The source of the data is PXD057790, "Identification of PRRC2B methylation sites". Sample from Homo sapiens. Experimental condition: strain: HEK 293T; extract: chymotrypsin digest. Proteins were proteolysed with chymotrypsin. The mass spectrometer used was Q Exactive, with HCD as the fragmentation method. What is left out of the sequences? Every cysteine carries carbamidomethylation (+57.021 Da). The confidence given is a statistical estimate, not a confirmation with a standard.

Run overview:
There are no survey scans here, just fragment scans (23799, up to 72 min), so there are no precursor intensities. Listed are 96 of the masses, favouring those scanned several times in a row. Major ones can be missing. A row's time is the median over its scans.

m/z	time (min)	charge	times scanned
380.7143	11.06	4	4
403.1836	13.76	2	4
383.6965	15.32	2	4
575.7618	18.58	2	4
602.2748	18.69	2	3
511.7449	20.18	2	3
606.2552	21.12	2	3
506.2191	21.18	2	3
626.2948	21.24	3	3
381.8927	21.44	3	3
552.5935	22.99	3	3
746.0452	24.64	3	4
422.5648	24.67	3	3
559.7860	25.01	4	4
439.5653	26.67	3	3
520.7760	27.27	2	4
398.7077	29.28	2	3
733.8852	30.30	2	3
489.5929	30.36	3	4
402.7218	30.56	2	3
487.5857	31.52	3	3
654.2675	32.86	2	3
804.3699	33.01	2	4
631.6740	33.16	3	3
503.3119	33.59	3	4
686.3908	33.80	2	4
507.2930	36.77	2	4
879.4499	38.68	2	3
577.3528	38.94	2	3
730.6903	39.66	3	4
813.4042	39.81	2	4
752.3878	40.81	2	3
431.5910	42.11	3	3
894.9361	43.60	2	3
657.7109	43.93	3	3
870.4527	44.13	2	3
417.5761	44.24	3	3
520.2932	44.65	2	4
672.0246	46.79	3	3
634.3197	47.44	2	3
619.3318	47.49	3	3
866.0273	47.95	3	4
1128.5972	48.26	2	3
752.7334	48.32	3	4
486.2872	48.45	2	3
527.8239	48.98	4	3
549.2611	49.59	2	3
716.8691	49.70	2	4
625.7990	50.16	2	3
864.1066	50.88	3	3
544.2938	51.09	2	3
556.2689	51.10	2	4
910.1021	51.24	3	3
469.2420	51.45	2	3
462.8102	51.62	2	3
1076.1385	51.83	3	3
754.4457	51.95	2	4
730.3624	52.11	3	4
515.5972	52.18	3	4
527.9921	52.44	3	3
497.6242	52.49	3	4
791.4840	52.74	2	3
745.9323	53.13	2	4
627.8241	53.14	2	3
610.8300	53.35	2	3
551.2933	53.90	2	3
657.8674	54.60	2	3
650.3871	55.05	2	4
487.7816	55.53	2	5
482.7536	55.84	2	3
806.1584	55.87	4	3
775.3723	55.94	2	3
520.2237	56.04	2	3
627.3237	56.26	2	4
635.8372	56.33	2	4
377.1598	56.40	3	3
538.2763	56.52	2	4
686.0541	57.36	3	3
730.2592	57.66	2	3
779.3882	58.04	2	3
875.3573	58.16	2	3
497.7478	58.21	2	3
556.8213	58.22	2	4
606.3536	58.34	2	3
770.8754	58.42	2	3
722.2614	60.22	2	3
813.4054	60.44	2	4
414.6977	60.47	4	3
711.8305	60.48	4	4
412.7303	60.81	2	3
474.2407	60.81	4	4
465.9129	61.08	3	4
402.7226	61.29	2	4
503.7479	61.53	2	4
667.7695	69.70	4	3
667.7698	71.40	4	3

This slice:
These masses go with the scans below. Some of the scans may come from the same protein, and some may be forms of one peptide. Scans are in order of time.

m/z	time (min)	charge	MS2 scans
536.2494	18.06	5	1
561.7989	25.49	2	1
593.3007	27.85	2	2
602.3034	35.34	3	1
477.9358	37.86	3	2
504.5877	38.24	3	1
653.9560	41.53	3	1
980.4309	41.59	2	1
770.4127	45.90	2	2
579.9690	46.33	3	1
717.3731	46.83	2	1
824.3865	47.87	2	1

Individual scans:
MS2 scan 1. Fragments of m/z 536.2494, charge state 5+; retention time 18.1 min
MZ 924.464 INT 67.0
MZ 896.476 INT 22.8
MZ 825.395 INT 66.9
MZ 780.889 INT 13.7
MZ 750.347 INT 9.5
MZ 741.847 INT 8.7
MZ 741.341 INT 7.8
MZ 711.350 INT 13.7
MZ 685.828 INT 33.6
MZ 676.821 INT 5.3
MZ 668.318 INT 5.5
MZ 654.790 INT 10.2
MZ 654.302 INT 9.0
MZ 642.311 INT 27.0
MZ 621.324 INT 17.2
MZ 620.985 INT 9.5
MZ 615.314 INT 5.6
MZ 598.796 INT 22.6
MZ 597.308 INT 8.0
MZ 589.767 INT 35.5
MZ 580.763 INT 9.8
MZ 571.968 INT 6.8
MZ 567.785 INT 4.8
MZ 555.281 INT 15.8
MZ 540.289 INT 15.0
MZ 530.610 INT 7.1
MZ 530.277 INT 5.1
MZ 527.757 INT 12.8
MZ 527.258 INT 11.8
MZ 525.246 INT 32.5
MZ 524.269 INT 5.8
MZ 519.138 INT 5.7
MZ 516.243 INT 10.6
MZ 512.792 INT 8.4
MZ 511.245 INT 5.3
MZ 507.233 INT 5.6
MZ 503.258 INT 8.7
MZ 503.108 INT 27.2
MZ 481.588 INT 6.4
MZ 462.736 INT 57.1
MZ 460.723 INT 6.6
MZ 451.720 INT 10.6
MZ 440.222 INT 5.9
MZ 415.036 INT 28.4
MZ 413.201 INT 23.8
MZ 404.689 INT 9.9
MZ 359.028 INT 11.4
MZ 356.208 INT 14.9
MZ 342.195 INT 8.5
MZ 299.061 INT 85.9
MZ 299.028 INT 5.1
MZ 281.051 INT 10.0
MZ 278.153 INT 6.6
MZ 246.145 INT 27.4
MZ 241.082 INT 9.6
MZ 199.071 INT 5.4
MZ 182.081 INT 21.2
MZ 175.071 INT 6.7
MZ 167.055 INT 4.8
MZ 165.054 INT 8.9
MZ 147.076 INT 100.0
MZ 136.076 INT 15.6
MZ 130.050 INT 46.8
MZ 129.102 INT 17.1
First choice: TRKADSSSSEEESSSSEEEKTKKM 90%
Peak assignments: 589.767 (b11++), 685.828 (y12++), 525.246 (b10++), 642.311 (y11++), 598.796 (y10++), 555.281 (y9++), 451.720 (b9-H2O++), 516.243 (b10-H2O++), 580.763 (b11-H2O++), 750.347 (y13++), 741.847 (y13-H2O++ isotope), 741.341 (y13-H2O++), 460.723 (b9++), 278.153 (y2), 676.821 (y12-H2O++)

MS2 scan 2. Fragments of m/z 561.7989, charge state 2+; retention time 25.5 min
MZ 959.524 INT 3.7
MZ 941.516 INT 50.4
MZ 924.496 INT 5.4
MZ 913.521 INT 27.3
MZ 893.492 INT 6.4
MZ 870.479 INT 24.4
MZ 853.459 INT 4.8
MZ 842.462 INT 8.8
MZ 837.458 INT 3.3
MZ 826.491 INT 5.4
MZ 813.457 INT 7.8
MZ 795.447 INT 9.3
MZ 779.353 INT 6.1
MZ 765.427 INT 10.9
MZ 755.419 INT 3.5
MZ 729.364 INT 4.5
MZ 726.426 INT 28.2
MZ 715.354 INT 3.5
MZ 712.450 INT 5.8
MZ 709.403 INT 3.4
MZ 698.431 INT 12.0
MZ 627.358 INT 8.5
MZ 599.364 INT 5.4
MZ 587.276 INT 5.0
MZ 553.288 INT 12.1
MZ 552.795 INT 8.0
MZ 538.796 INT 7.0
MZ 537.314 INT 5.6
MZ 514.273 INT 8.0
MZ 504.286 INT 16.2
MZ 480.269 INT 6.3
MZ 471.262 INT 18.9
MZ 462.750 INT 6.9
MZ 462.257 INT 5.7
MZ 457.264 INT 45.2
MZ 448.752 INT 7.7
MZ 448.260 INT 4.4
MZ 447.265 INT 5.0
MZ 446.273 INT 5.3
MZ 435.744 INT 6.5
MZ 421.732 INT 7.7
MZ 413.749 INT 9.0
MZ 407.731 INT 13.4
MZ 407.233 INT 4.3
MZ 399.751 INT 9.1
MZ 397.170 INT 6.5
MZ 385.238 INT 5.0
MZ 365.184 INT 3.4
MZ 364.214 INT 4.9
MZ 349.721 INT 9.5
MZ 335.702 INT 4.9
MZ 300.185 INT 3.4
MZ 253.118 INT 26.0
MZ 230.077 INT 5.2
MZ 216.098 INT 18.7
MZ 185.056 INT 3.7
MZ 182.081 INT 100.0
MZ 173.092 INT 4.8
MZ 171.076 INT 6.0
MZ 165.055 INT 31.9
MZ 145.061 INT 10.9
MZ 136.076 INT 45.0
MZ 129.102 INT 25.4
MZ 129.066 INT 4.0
First choice: DNKRIVSGAY 99%
Peak assignments: 182.081 (y1), 941.516 (b9), 136.076 (immonium Y), 726.426 (b6), 913.521 (a9), 253.118 (y2), 870.479 (b8), 471.262 (b9++), 216.098 (internal SGA), 504.286 (y9++), 553.288 (p-NH3++), 698.431 (a6), 145.061 (internal SG), 765.427 (y7), 795.447 (b7-H2O), 627.358 (b5), 552.795 (p-H2O++), 514.273 (b4), 813.457 (b7), 462.750 (b9-NH3++), 397.170 (y4), 435.744 (b8++), 462.257 (b9-H2O++), 924.496 (b9-NH3), 599.364 (a5), 230.077 (b2), 447.265 (y8++), 853.459 (b8-NH3), 407.233 (b7++), 129.066 (internal GA), 709.403 (b6-NH3)

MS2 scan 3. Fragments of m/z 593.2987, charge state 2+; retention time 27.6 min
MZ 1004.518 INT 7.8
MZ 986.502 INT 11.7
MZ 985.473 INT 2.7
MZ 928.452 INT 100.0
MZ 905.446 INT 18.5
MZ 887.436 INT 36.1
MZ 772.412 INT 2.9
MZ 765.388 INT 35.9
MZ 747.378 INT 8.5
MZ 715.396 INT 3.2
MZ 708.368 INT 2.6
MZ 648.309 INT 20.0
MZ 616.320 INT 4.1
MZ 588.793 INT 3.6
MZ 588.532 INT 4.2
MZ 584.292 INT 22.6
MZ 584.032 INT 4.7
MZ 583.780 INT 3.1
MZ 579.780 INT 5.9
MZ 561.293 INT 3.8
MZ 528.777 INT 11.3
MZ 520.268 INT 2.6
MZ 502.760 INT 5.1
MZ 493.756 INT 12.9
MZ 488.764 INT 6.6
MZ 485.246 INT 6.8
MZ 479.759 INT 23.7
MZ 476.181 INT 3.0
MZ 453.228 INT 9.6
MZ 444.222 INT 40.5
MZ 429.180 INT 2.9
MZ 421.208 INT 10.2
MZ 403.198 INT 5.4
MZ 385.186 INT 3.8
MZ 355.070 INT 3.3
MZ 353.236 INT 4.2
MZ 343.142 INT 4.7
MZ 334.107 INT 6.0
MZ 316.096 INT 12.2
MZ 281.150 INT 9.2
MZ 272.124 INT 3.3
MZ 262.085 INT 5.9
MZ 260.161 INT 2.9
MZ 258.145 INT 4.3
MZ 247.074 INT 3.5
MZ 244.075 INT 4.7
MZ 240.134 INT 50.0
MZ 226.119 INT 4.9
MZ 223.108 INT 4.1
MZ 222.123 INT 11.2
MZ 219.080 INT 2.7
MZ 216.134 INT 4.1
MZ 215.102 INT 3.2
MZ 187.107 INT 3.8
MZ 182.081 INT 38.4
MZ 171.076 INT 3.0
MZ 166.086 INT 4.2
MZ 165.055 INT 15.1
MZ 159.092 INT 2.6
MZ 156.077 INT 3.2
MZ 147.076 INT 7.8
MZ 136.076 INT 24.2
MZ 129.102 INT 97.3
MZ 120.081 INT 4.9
First choice: EKYGRVGDVY 99%
Peak assignments: 928.452 (y8), 240.134 (b2-H2O), 444.222 (b8-H2O++), 182.081 (y1), 887.436 (b8-H2O), 765.388 (y7), 136.076 (immonium Y), 584.292 (p-H2O++), 905.446 (b8), 493.756 (b9-H2O++), 986.502 (b9-H2O), 528.777 (y9++), 421.208 (b3), 453.228 (b8++), 281.150 (y2), 747.378 (y7-H2O), 1004.518 (b9), 403.198 (b3-H2O), 502.760 (b9++), 258.145 (b2), 616.320 (b5-H2O), 187.107 (internal DV-CO), 272.124 (internal VGD), 715.396 (b6-H2O), 215.102 (internal DV), 772.412 (b7-H2O), 520.268 (y9-NH3++), 708.368 (y6)

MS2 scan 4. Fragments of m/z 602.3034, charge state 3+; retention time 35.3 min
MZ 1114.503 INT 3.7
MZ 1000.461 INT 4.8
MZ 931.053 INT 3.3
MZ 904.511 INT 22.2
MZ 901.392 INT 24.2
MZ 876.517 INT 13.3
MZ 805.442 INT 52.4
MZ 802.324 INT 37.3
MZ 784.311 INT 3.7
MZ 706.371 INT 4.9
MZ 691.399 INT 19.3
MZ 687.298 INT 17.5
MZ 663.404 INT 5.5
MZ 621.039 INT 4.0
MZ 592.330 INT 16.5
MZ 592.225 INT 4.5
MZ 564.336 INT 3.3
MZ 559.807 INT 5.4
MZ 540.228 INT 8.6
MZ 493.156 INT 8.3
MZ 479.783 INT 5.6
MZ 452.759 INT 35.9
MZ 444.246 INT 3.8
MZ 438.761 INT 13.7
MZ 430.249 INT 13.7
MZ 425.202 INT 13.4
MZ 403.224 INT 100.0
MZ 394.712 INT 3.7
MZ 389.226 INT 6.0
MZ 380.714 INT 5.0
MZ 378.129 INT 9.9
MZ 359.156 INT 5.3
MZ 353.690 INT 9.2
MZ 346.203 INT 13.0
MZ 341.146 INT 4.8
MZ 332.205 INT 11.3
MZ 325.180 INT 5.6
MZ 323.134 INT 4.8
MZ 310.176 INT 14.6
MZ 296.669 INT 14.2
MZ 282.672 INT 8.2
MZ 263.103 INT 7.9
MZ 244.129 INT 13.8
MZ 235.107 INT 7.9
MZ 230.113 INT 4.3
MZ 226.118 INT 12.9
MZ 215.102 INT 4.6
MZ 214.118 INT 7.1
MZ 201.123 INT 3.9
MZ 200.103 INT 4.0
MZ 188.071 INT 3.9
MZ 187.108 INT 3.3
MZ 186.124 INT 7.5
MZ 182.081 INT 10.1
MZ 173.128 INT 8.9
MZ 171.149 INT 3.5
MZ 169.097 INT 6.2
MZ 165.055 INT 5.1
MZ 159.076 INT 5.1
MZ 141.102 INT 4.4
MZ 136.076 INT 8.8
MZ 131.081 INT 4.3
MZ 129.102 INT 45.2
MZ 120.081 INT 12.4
First choice: VGHRAAVNVVDFDDKY 99%
Peak assignments: 403.224 (b8++), 805.442 (b8), 129.102 (a2), 802.324 (y6), 452.759 (b9++), 901.392 (y7), 904.511 (b9), 691.399 (b7), 687.298 (y5), 592.330 (b6), 310.176 (y2), 296.669 (b6++), 244.129 (internal DK), 425.202 (y3), 876.517 (a9), 346.203 (b7++), 120.081 (immonium F), 182.081 (y1), 378.129 (internal DFD), 136.076 (immonium Y), 540.228 (y4), 493.156 (internal DFDD), 263.103 (internal DF), 235.107 (internal DF-CO), 186.124 (internal VN-CO), 214.118 (internal VN), 663.404 (a7), 559.807 (b11++), 359.156 (internal DDK), 1000.461 (y8), 215.102 (internal VD), 444.246 (b9-NH3++), 784.311 (y6-H2O), 394.712 (b8-NH3++), 1114.503 (y9), 564.336 (a6), 187.108 (internal VD-CO)

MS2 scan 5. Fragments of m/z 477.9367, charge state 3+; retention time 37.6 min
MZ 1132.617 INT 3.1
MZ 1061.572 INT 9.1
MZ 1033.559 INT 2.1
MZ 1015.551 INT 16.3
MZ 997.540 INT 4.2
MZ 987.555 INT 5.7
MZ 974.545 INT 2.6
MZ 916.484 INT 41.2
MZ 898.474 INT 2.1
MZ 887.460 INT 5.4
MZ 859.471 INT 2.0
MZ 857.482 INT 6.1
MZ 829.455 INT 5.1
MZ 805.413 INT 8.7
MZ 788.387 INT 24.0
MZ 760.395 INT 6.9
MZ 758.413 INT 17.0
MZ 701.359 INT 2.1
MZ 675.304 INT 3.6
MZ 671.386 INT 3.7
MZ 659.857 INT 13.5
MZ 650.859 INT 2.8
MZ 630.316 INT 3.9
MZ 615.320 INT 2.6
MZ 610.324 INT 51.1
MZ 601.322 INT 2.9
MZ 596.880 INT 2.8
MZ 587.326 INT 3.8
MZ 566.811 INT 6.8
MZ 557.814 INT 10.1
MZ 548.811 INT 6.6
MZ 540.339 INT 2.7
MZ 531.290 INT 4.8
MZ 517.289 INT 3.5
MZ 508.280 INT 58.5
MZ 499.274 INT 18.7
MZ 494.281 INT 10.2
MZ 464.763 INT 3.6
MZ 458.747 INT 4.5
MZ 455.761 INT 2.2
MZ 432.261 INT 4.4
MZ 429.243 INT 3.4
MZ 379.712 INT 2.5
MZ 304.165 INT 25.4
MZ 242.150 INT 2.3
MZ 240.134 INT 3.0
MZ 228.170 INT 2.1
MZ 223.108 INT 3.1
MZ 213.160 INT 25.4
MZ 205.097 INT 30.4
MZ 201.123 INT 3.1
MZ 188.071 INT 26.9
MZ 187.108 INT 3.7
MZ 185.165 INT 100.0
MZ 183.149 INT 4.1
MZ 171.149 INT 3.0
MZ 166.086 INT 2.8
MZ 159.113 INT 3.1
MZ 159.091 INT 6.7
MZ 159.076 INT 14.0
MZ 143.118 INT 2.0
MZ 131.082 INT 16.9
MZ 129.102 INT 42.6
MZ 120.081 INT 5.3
First choice: IVSASGDRTIKVW 99%
Peak assignments: 185.165 (a2), 610.324 (y11++), 205.097 (y1), 213.160 (b2), 304.165 (y2), 131.082 (internal SA-CO), 159.076 (internal SA), 659.857 (y12++), 1061.572 (y9), 566.811 (y10++), 159.091 (immonium W), 887.460 (b9), 531.290 (y9++), 432.261 (y3), 630.316 (b7), 187.108 (internal VS), 1132.617 (y10), 159.113 (internal VS-CO), 601.322 (y11-H2O++), 650.859 (y12-H2O++), 974.545 (y8), 228.170 (internal KV)

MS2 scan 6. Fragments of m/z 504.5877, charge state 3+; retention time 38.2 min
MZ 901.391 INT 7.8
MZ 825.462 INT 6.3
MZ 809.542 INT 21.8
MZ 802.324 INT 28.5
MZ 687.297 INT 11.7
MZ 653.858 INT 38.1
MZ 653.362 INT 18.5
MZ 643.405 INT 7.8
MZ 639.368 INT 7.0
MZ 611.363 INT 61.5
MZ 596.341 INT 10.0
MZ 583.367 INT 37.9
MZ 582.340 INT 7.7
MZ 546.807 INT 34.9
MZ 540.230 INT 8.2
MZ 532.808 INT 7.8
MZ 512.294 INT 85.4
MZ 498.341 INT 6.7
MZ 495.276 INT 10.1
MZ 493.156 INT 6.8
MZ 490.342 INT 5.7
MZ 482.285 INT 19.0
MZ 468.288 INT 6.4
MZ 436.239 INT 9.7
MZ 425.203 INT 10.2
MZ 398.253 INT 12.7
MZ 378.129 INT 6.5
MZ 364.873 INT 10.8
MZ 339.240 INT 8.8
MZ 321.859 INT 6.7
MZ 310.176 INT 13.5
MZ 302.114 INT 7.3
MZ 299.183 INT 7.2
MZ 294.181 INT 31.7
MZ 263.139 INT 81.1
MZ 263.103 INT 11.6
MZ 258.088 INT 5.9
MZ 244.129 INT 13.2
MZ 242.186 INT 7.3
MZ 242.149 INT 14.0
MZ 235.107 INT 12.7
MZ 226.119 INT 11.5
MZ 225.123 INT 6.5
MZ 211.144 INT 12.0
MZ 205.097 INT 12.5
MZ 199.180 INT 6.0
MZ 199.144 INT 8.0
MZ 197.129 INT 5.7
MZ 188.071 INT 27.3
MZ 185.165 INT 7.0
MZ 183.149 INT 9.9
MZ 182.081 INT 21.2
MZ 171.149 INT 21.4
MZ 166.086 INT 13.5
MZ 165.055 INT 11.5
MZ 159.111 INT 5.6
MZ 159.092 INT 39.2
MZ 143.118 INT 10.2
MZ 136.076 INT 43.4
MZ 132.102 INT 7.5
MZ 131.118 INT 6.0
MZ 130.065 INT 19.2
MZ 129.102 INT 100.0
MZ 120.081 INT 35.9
Relative to scan 4, this peptide measures about 293.15 Da lighter. The peaks in common include that scan's y1, y2, y3, y4, y5, y6 and y7. Moved by the same mass: scan 4's b6 to 299.183 (b3 here), b7 to 398.253 (b4 here), b8 to 512.294 (b5 here), b9 to 611.363 (b6 here).
First choice: RAAVNVVDFDDKY 99%
Peak assignments: 512.294 (b5), 611.363 (b6), 136.076 (immonium Y), 583.367 (a6), 120.081 (immonium F), 802.324 (y6), 182.081 (y1), 242.149 (internal AAV), 310.176 (y2), 398.253 (b4), 687.297 (y5), 425.203 (y3), 540.230 (y4), 901.391 (y7), 299.183 (b3), 493.156 (internal DFDD), 378.129 (internal DFD), 825.462 (b8)

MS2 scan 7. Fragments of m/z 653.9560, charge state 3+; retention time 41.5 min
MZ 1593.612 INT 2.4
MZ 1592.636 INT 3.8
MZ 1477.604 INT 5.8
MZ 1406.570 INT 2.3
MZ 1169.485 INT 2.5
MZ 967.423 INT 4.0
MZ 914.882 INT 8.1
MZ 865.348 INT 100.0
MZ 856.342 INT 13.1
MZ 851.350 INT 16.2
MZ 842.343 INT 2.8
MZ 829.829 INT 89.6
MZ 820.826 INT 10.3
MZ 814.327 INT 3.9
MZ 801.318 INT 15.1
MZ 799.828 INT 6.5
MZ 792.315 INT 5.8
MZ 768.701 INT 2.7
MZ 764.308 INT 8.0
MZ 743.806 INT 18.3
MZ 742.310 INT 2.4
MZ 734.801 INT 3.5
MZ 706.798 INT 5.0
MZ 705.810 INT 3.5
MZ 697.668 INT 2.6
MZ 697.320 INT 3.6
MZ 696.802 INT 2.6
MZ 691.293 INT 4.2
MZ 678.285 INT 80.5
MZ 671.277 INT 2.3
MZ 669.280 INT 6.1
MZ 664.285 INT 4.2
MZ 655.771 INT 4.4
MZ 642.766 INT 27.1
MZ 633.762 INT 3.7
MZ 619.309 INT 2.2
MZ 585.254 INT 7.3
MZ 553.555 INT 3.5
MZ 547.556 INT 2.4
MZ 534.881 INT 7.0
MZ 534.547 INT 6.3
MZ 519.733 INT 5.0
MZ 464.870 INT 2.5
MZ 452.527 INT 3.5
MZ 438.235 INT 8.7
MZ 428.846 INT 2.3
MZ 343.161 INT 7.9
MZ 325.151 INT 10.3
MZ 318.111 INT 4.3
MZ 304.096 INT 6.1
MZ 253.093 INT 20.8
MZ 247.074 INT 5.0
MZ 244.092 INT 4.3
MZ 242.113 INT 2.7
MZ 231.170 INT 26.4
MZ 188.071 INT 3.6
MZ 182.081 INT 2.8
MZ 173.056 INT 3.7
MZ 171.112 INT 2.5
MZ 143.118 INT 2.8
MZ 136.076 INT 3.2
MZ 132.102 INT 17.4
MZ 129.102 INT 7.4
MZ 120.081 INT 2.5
First choice: HDKRDAEDAMDAMDGAVL 99%
Peak assignments: 865.348 (b16++), 829.829 (b15++), 678.285 (b12++), 642.766 (b11++), 231.170 (y2), 253.093 (b2), 743.806 (b13++), 132.102 (y1), 801.318 (b14++), 856.342 (b16-H2O++), 820.826 (b15-H2O++), 914.882 (b17++), 343.161 (internal DGAV), 585.254 (b10++), 669.280 (b12-H2O++), 304.096 (internal MDG), 792.315 (b14-H2O++), 519.733 (b9++), 247.074 (internal MD), 318.111 (internal DAM), 244.092 (internal DGA), 967.423 (b8), 173.056 (internal DG), 633.762 (b11-H2O++), 734.801 (b13-H2O++), 143.118 (internal AV-CO), 171.112 (internal AV)

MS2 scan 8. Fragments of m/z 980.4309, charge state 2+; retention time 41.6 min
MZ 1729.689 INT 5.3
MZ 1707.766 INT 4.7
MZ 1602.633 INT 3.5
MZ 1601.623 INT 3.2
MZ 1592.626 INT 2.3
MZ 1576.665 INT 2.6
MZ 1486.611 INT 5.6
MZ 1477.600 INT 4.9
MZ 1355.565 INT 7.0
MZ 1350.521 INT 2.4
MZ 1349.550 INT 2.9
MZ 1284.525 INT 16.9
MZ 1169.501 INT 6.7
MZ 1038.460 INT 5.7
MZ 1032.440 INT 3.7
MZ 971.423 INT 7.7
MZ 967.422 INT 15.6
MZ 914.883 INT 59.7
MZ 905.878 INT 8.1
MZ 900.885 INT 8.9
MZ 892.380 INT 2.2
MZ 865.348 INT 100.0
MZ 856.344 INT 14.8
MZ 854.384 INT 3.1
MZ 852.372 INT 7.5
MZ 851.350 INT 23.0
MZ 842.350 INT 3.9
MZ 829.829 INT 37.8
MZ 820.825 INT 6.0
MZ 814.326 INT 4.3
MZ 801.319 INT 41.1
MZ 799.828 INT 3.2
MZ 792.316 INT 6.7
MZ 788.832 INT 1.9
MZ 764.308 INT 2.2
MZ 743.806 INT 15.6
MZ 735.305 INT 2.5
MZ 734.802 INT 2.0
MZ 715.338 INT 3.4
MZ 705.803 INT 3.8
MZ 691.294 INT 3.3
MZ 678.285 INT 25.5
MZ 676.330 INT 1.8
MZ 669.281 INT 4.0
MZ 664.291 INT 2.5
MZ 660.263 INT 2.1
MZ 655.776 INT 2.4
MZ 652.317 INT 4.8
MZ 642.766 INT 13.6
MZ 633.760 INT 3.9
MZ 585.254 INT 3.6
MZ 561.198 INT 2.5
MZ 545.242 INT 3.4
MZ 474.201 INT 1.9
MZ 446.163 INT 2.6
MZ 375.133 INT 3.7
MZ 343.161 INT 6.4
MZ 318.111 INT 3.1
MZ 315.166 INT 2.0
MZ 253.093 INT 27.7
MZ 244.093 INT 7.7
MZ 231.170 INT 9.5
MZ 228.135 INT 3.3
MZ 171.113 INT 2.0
Same neutral mass as scan 7, at another charge and at about the same time. Shared peaks include scan 7's b11++, b12++, b13++, b14++, b15++, b16++, b17++ and y2.
First choice: HDKRDAEDAMDAMDGAVL 99%
Peak assignments: 865.348 (b16++), 914.883 (b17++), 801.319 (b14++), 829.829 (b15++), 253.093 (b2), 678.285 (b12++), 1284.525 (b11), 967.422 (b8), 743.806 (b13++), 856.344 (b16-H2O++), 642.766 (b11++), 231.170 (y2), 905.878 (b17-H2O++), 244.093 (internal DGA), 971.423 (p-H2O++), 1355.565 (b12), 1169.501 (b10), 792.316 (b14-H2O++), 343.161 (internal DGAV), 820.825 (b15-H2O++), 1038.460 (b9), 1486.611 (b13), 1729.689 (b16), 652.317 (b5), 1707.766 (y16), 669.281 (b12-H2O++), 633.760 (b11-H2O++), 375.133 (internal AMDG), 585.254 (b10++), 1602.633 (b14 isotope), 228.135 (internal GAV), 1601.623 (b14), 318.111 (internal DAM), 854.384 (y16++), 735.305 (b13-H2O++ isotope), 734.802 (b13-H2O++), 171.113 (internal AV), 676.330 (y7)

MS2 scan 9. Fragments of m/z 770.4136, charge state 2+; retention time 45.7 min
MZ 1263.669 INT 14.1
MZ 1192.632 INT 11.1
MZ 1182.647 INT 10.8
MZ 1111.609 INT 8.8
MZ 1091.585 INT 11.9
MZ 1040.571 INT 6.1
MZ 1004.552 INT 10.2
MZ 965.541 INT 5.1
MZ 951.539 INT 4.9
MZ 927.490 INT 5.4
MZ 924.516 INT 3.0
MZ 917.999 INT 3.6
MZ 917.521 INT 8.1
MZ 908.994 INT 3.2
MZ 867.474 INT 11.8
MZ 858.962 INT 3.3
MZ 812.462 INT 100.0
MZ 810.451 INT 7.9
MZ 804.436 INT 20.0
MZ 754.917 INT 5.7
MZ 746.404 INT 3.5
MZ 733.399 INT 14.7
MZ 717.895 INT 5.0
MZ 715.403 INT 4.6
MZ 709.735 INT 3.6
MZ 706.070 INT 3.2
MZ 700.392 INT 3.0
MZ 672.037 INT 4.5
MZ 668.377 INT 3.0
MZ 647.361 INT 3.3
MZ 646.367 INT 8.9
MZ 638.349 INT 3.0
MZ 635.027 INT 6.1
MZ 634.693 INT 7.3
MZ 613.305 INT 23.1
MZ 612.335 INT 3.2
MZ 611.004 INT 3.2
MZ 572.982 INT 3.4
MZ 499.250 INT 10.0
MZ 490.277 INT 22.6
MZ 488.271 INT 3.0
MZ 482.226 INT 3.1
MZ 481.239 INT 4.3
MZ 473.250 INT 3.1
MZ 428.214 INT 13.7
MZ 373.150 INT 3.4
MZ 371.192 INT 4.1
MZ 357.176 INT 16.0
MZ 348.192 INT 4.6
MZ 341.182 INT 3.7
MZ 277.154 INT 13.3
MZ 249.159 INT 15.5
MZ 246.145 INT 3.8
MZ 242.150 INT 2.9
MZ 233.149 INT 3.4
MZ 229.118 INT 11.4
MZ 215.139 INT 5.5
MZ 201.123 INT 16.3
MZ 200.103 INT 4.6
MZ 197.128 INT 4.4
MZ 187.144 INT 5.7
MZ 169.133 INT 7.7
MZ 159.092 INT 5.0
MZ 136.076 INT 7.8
First choice: DLQAALDPRAPASTL at M+1 99%
Peak assignments: 812.462 (y8), 201.123 (a2), 357.176 (b3), 428.214 (b4), 229.118 (b2), 1182.647 (y12), 499.250 (b5), 1111.609 (y11), 1040.571 (y10), 215.139 (y2-H2O), 927.490 (y9), 200.103 (internal QA), 715.403 (y7), 481.239 (b5-H2O), 371.192 (internal AALD), 233.149 (y2), 612.335 (b6), 482.226 (b5-NH3), 488.271 (y5), 242.150 (internal LQ)

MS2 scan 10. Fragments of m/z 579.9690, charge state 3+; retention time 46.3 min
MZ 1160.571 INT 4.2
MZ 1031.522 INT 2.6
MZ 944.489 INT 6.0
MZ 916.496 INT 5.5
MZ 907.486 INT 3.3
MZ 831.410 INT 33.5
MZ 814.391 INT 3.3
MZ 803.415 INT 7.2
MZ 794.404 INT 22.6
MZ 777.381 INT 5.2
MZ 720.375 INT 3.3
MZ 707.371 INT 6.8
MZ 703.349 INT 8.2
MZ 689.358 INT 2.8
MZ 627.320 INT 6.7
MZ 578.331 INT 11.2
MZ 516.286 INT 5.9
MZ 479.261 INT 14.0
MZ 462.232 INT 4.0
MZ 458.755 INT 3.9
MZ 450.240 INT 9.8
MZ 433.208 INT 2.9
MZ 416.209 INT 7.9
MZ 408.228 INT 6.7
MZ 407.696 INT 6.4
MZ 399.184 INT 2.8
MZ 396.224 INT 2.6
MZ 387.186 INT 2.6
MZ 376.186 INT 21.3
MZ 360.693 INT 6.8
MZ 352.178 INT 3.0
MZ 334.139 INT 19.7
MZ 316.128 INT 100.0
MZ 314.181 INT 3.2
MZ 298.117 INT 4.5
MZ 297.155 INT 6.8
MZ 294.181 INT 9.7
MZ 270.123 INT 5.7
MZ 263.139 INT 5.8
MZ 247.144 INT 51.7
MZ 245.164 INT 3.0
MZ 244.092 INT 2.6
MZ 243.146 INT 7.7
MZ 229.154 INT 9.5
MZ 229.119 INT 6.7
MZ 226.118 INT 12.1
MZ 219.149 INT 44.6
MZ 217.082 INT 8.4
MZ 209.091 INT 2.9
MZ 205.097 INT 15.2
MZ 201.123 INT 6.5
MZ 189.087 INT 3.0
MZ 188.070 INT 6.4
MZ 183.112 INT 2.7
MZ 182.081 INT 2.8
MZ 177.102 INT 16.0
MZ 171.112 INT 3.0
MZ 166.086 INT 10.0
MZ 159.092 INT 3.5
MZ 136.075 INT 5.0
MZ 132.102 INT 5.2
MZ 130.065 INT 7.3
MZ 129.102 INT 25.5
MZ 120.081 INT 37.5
First choice: GFLRDNQLSEVANKF 99%
Peak assignments: 120.081 (immonium F), 831.410 (b7), 794.404 (y7), 177.102 (a2), 205.097 (b2), 479.261 (y4), 578.331 (y5), 166.086 (y1), 294.181 (y2), 703.349 (b6), 416.209 (b7++), 803.415 (a7), 707.371 (y6), 408.228 (y3), 407.696 (b7-NH3++), 944.489 (b8), 916.496 (a8), 777.381 (y7-NH3), 1160.571 (b10), 462.232 (y4-NH3), 814.391 (b7-NH3), 907.486 (y8), 314.181 (internal ANK), 352.178 (b6++), 689.358 (y6-H2O), 387.186 (internal SEVA), 1031.522 (b9)

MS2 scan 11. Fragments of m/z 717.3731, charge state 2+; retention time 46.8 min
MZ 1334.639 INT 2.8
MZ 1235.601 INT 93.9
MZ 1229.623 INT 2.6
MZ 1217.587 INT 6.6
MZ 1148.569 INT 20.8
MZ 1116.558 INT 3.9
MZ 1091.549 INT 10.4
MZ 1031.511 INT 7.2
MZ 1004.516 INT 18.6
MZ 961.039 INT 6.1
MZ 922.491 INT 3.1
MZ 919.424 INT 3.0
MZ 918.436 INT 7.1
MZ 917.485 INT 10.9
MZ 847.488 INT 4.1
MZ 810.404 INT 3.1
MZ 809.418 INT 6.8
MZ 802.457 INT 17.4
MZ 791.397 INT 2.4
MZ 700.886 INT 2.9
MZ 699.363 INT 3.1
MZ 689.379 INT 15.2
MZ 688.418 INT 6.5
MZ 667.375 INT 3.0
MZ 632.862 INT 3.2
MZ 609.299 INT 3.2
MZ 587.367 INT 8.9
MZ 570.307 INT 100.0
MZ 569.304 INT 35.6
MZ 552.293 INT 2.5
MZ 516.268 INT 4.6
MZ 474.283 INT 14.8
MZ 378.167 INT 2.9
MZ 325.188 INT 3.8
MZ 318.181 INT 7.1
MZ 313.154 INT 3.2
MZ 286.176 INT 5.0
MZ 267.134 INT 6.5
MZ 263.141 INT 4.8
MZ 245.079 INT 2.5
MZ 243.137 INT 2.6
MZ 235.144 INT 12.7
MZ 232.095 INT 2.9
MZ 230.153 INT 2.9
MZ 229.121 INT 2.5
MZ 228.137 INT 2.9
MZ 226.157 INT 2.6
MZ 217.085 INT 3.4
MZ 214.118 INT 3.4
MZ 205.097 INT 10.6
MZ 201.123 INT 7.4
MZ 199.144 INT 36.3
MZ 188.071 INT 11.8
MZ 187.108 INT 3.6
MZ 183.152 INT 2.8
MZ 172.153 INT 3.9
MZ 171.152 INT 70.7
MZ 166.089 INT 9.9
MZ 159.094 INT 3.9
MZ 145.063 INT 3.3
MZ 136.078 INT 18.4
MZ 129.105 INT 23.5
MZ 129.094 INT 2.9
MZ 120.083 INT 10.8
First choice: VVSGSSDNTIRLW 99%
Peak assignments: 1235.601 (y11), 171.152 (a2), 199.144 (b2), 1148.569 (y10), 1004.516 (y8), 802.457 (y6), 474.283 (y3), 917.485 (y7), 205.097 (y1), 1091.549 (y9), 587.367 (y4), 318.181 (y2), 1217.587 (y11-H2O), 688.418 (y5), 286.176 (b3), 1116.558 (b11), 159.094 (immonium W), 172.153 (a2 isotope), 325.188 (b4-H2O), 187.108 (internal VS), 609.299 (y11-H2O++)

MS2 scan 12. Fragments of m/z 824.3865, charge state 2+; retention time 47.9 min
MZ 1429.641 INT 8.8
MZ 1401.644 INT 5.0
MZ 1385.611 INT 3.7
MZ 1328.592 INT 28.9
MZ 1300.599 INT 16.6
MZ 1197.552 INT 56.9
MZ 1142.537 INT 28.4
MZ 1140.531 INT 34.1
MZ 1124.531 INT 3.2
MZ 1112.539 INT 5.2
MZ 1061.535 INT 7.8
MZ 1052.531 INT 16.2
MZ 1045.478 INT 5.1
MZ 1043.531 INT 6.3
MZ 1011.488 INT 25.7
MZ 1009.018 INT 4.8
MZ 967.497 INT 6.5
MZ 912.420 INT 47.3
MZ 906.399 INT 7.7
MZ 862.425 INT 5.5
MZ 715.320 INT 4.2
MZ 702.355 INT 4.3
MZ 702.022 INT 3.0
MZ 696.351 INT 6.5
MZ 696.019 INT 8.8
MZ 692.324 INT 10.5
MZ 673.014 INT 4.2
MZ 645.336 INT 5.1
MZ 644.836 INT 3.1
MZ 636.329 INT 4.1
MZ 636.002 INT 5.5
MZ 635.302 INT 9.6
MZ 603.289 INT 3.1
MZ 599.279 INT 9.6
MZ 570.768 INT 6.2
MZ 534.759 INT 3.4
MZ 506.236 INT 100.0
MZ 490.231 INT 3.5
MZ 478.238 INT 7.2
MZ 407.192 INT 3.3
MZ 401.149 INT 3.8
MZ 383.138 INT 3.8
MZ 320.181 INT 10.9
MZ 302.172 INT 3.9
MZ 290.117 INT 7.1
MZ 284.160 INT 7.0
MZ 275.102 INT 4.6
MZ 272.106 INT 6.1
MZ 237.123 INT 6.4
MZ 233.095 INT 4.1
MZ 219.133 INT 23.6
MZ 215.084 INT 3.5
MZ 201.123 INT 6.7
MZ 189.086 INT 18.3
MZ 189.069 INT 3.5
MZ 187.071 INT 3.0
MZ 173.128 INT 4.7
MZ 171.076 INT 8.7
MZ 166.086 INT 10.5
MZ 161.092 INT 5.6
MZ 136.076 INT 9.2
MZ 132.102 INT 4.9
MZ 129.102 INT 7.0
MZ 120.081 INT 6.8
First choice: (ac)-SYGRPPPDVEGMTSL 99%
Peak assignments: 506.236 (b4), 1197.552 (b11), 912.420 (b8), 1140.531 (b10), 1328.592 (b12), 1142.537 (y11), 1011.488 (b9), 219.133 (y2), 189.086 (internal TS), 1300.599 (a12), 320.181 (y3), 635.302 (internal PPPDVE), 599.279 (b11++), 136.076 (immonium Y), 1429.641 (b13), 171.076 (internal TS-H2O), 478.238 (a4), 290.117 (internal GMT), 201.123 (y2-H2O), 570.768 (b10++), 272.106 (internal GMT-H2O), 161.092 (internal TS-CO), 1112.539 (a10), 1045.478 (y10), 1401.644 (a13), 132.102 (y1), 275.102 (b2-H2O), 715.320 (b13++), 233.095 (internal MT), 302.172 (y3-H2O), 189.069 (internal GM), 490.231 (y5-H2O), 215.084 (internal MT-H2O), 407.192 (internal PPPD), 1124.531 (y11-H2O), 603.289 (b5), 187.071 (internal EG)

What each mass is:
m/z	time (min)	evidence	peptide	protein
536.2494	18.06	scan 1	TRKADSSSSEEESSSSEEEKTKKM	NOLC1
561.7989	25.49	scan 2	DNKRIVSGAY	FBXW11 (or a close relative)
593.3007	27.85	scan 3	EKYGRVGDVY	SRSF2 (or a close relative)
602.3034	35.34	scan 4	VGHRAAVNVVDFDDKY	FBXW11 (or a close relative)
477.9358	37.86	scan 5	IVSASGDRTIKVW	FBXW11 (or a close relative)
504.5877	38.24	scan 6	RAAVNVVDFDDKY	FBXW11 (or a close relative)
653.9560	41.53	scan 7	HDKRDAEDAMDAMDGAVL	SRSF2
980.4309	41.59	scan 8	HDKRDAEDAMDAMDGAVL	SRSF2
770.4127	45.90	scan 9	DLQAALDPRAPASTL at M+1	FBXW11
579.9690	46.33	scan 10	GFLRDNQLSEVANKF	NOLC1
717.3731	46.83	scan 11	VVSGSSDNTIRLW	FBXW11 (or a close relative)
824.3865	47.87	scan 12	(ac)-SYGRPPPDVEGMTSL	SRSF2

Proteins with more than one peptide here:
- Scans 1 and 10: 2 peptides of Nucleolar and coiled-body phosphoprotein 1 (NOLC1, Q14978). These scans cover residues 20-34 and 418-441 of its 699 residues.
- Scans 2, 4, 5, 6, 9 and 11: 6 peptides of F-box/WD repeat-containing protein 11 (FBXW11, Q9UKB1). These scans cover residues 360-388, 416-428, 452-461 and 469-483 of its 542 residues. 5 of the peptides could also come from a close relative.
- Scans 3, 7, 8 and 12: 3 peptides of Serine/arginine-rich splicing factor 2 (SRSF2, Q01130). These scans cover residues 2-16, 35-44 and 63-80 of its 221 residues. 1 of the peptides could also come from a close relative.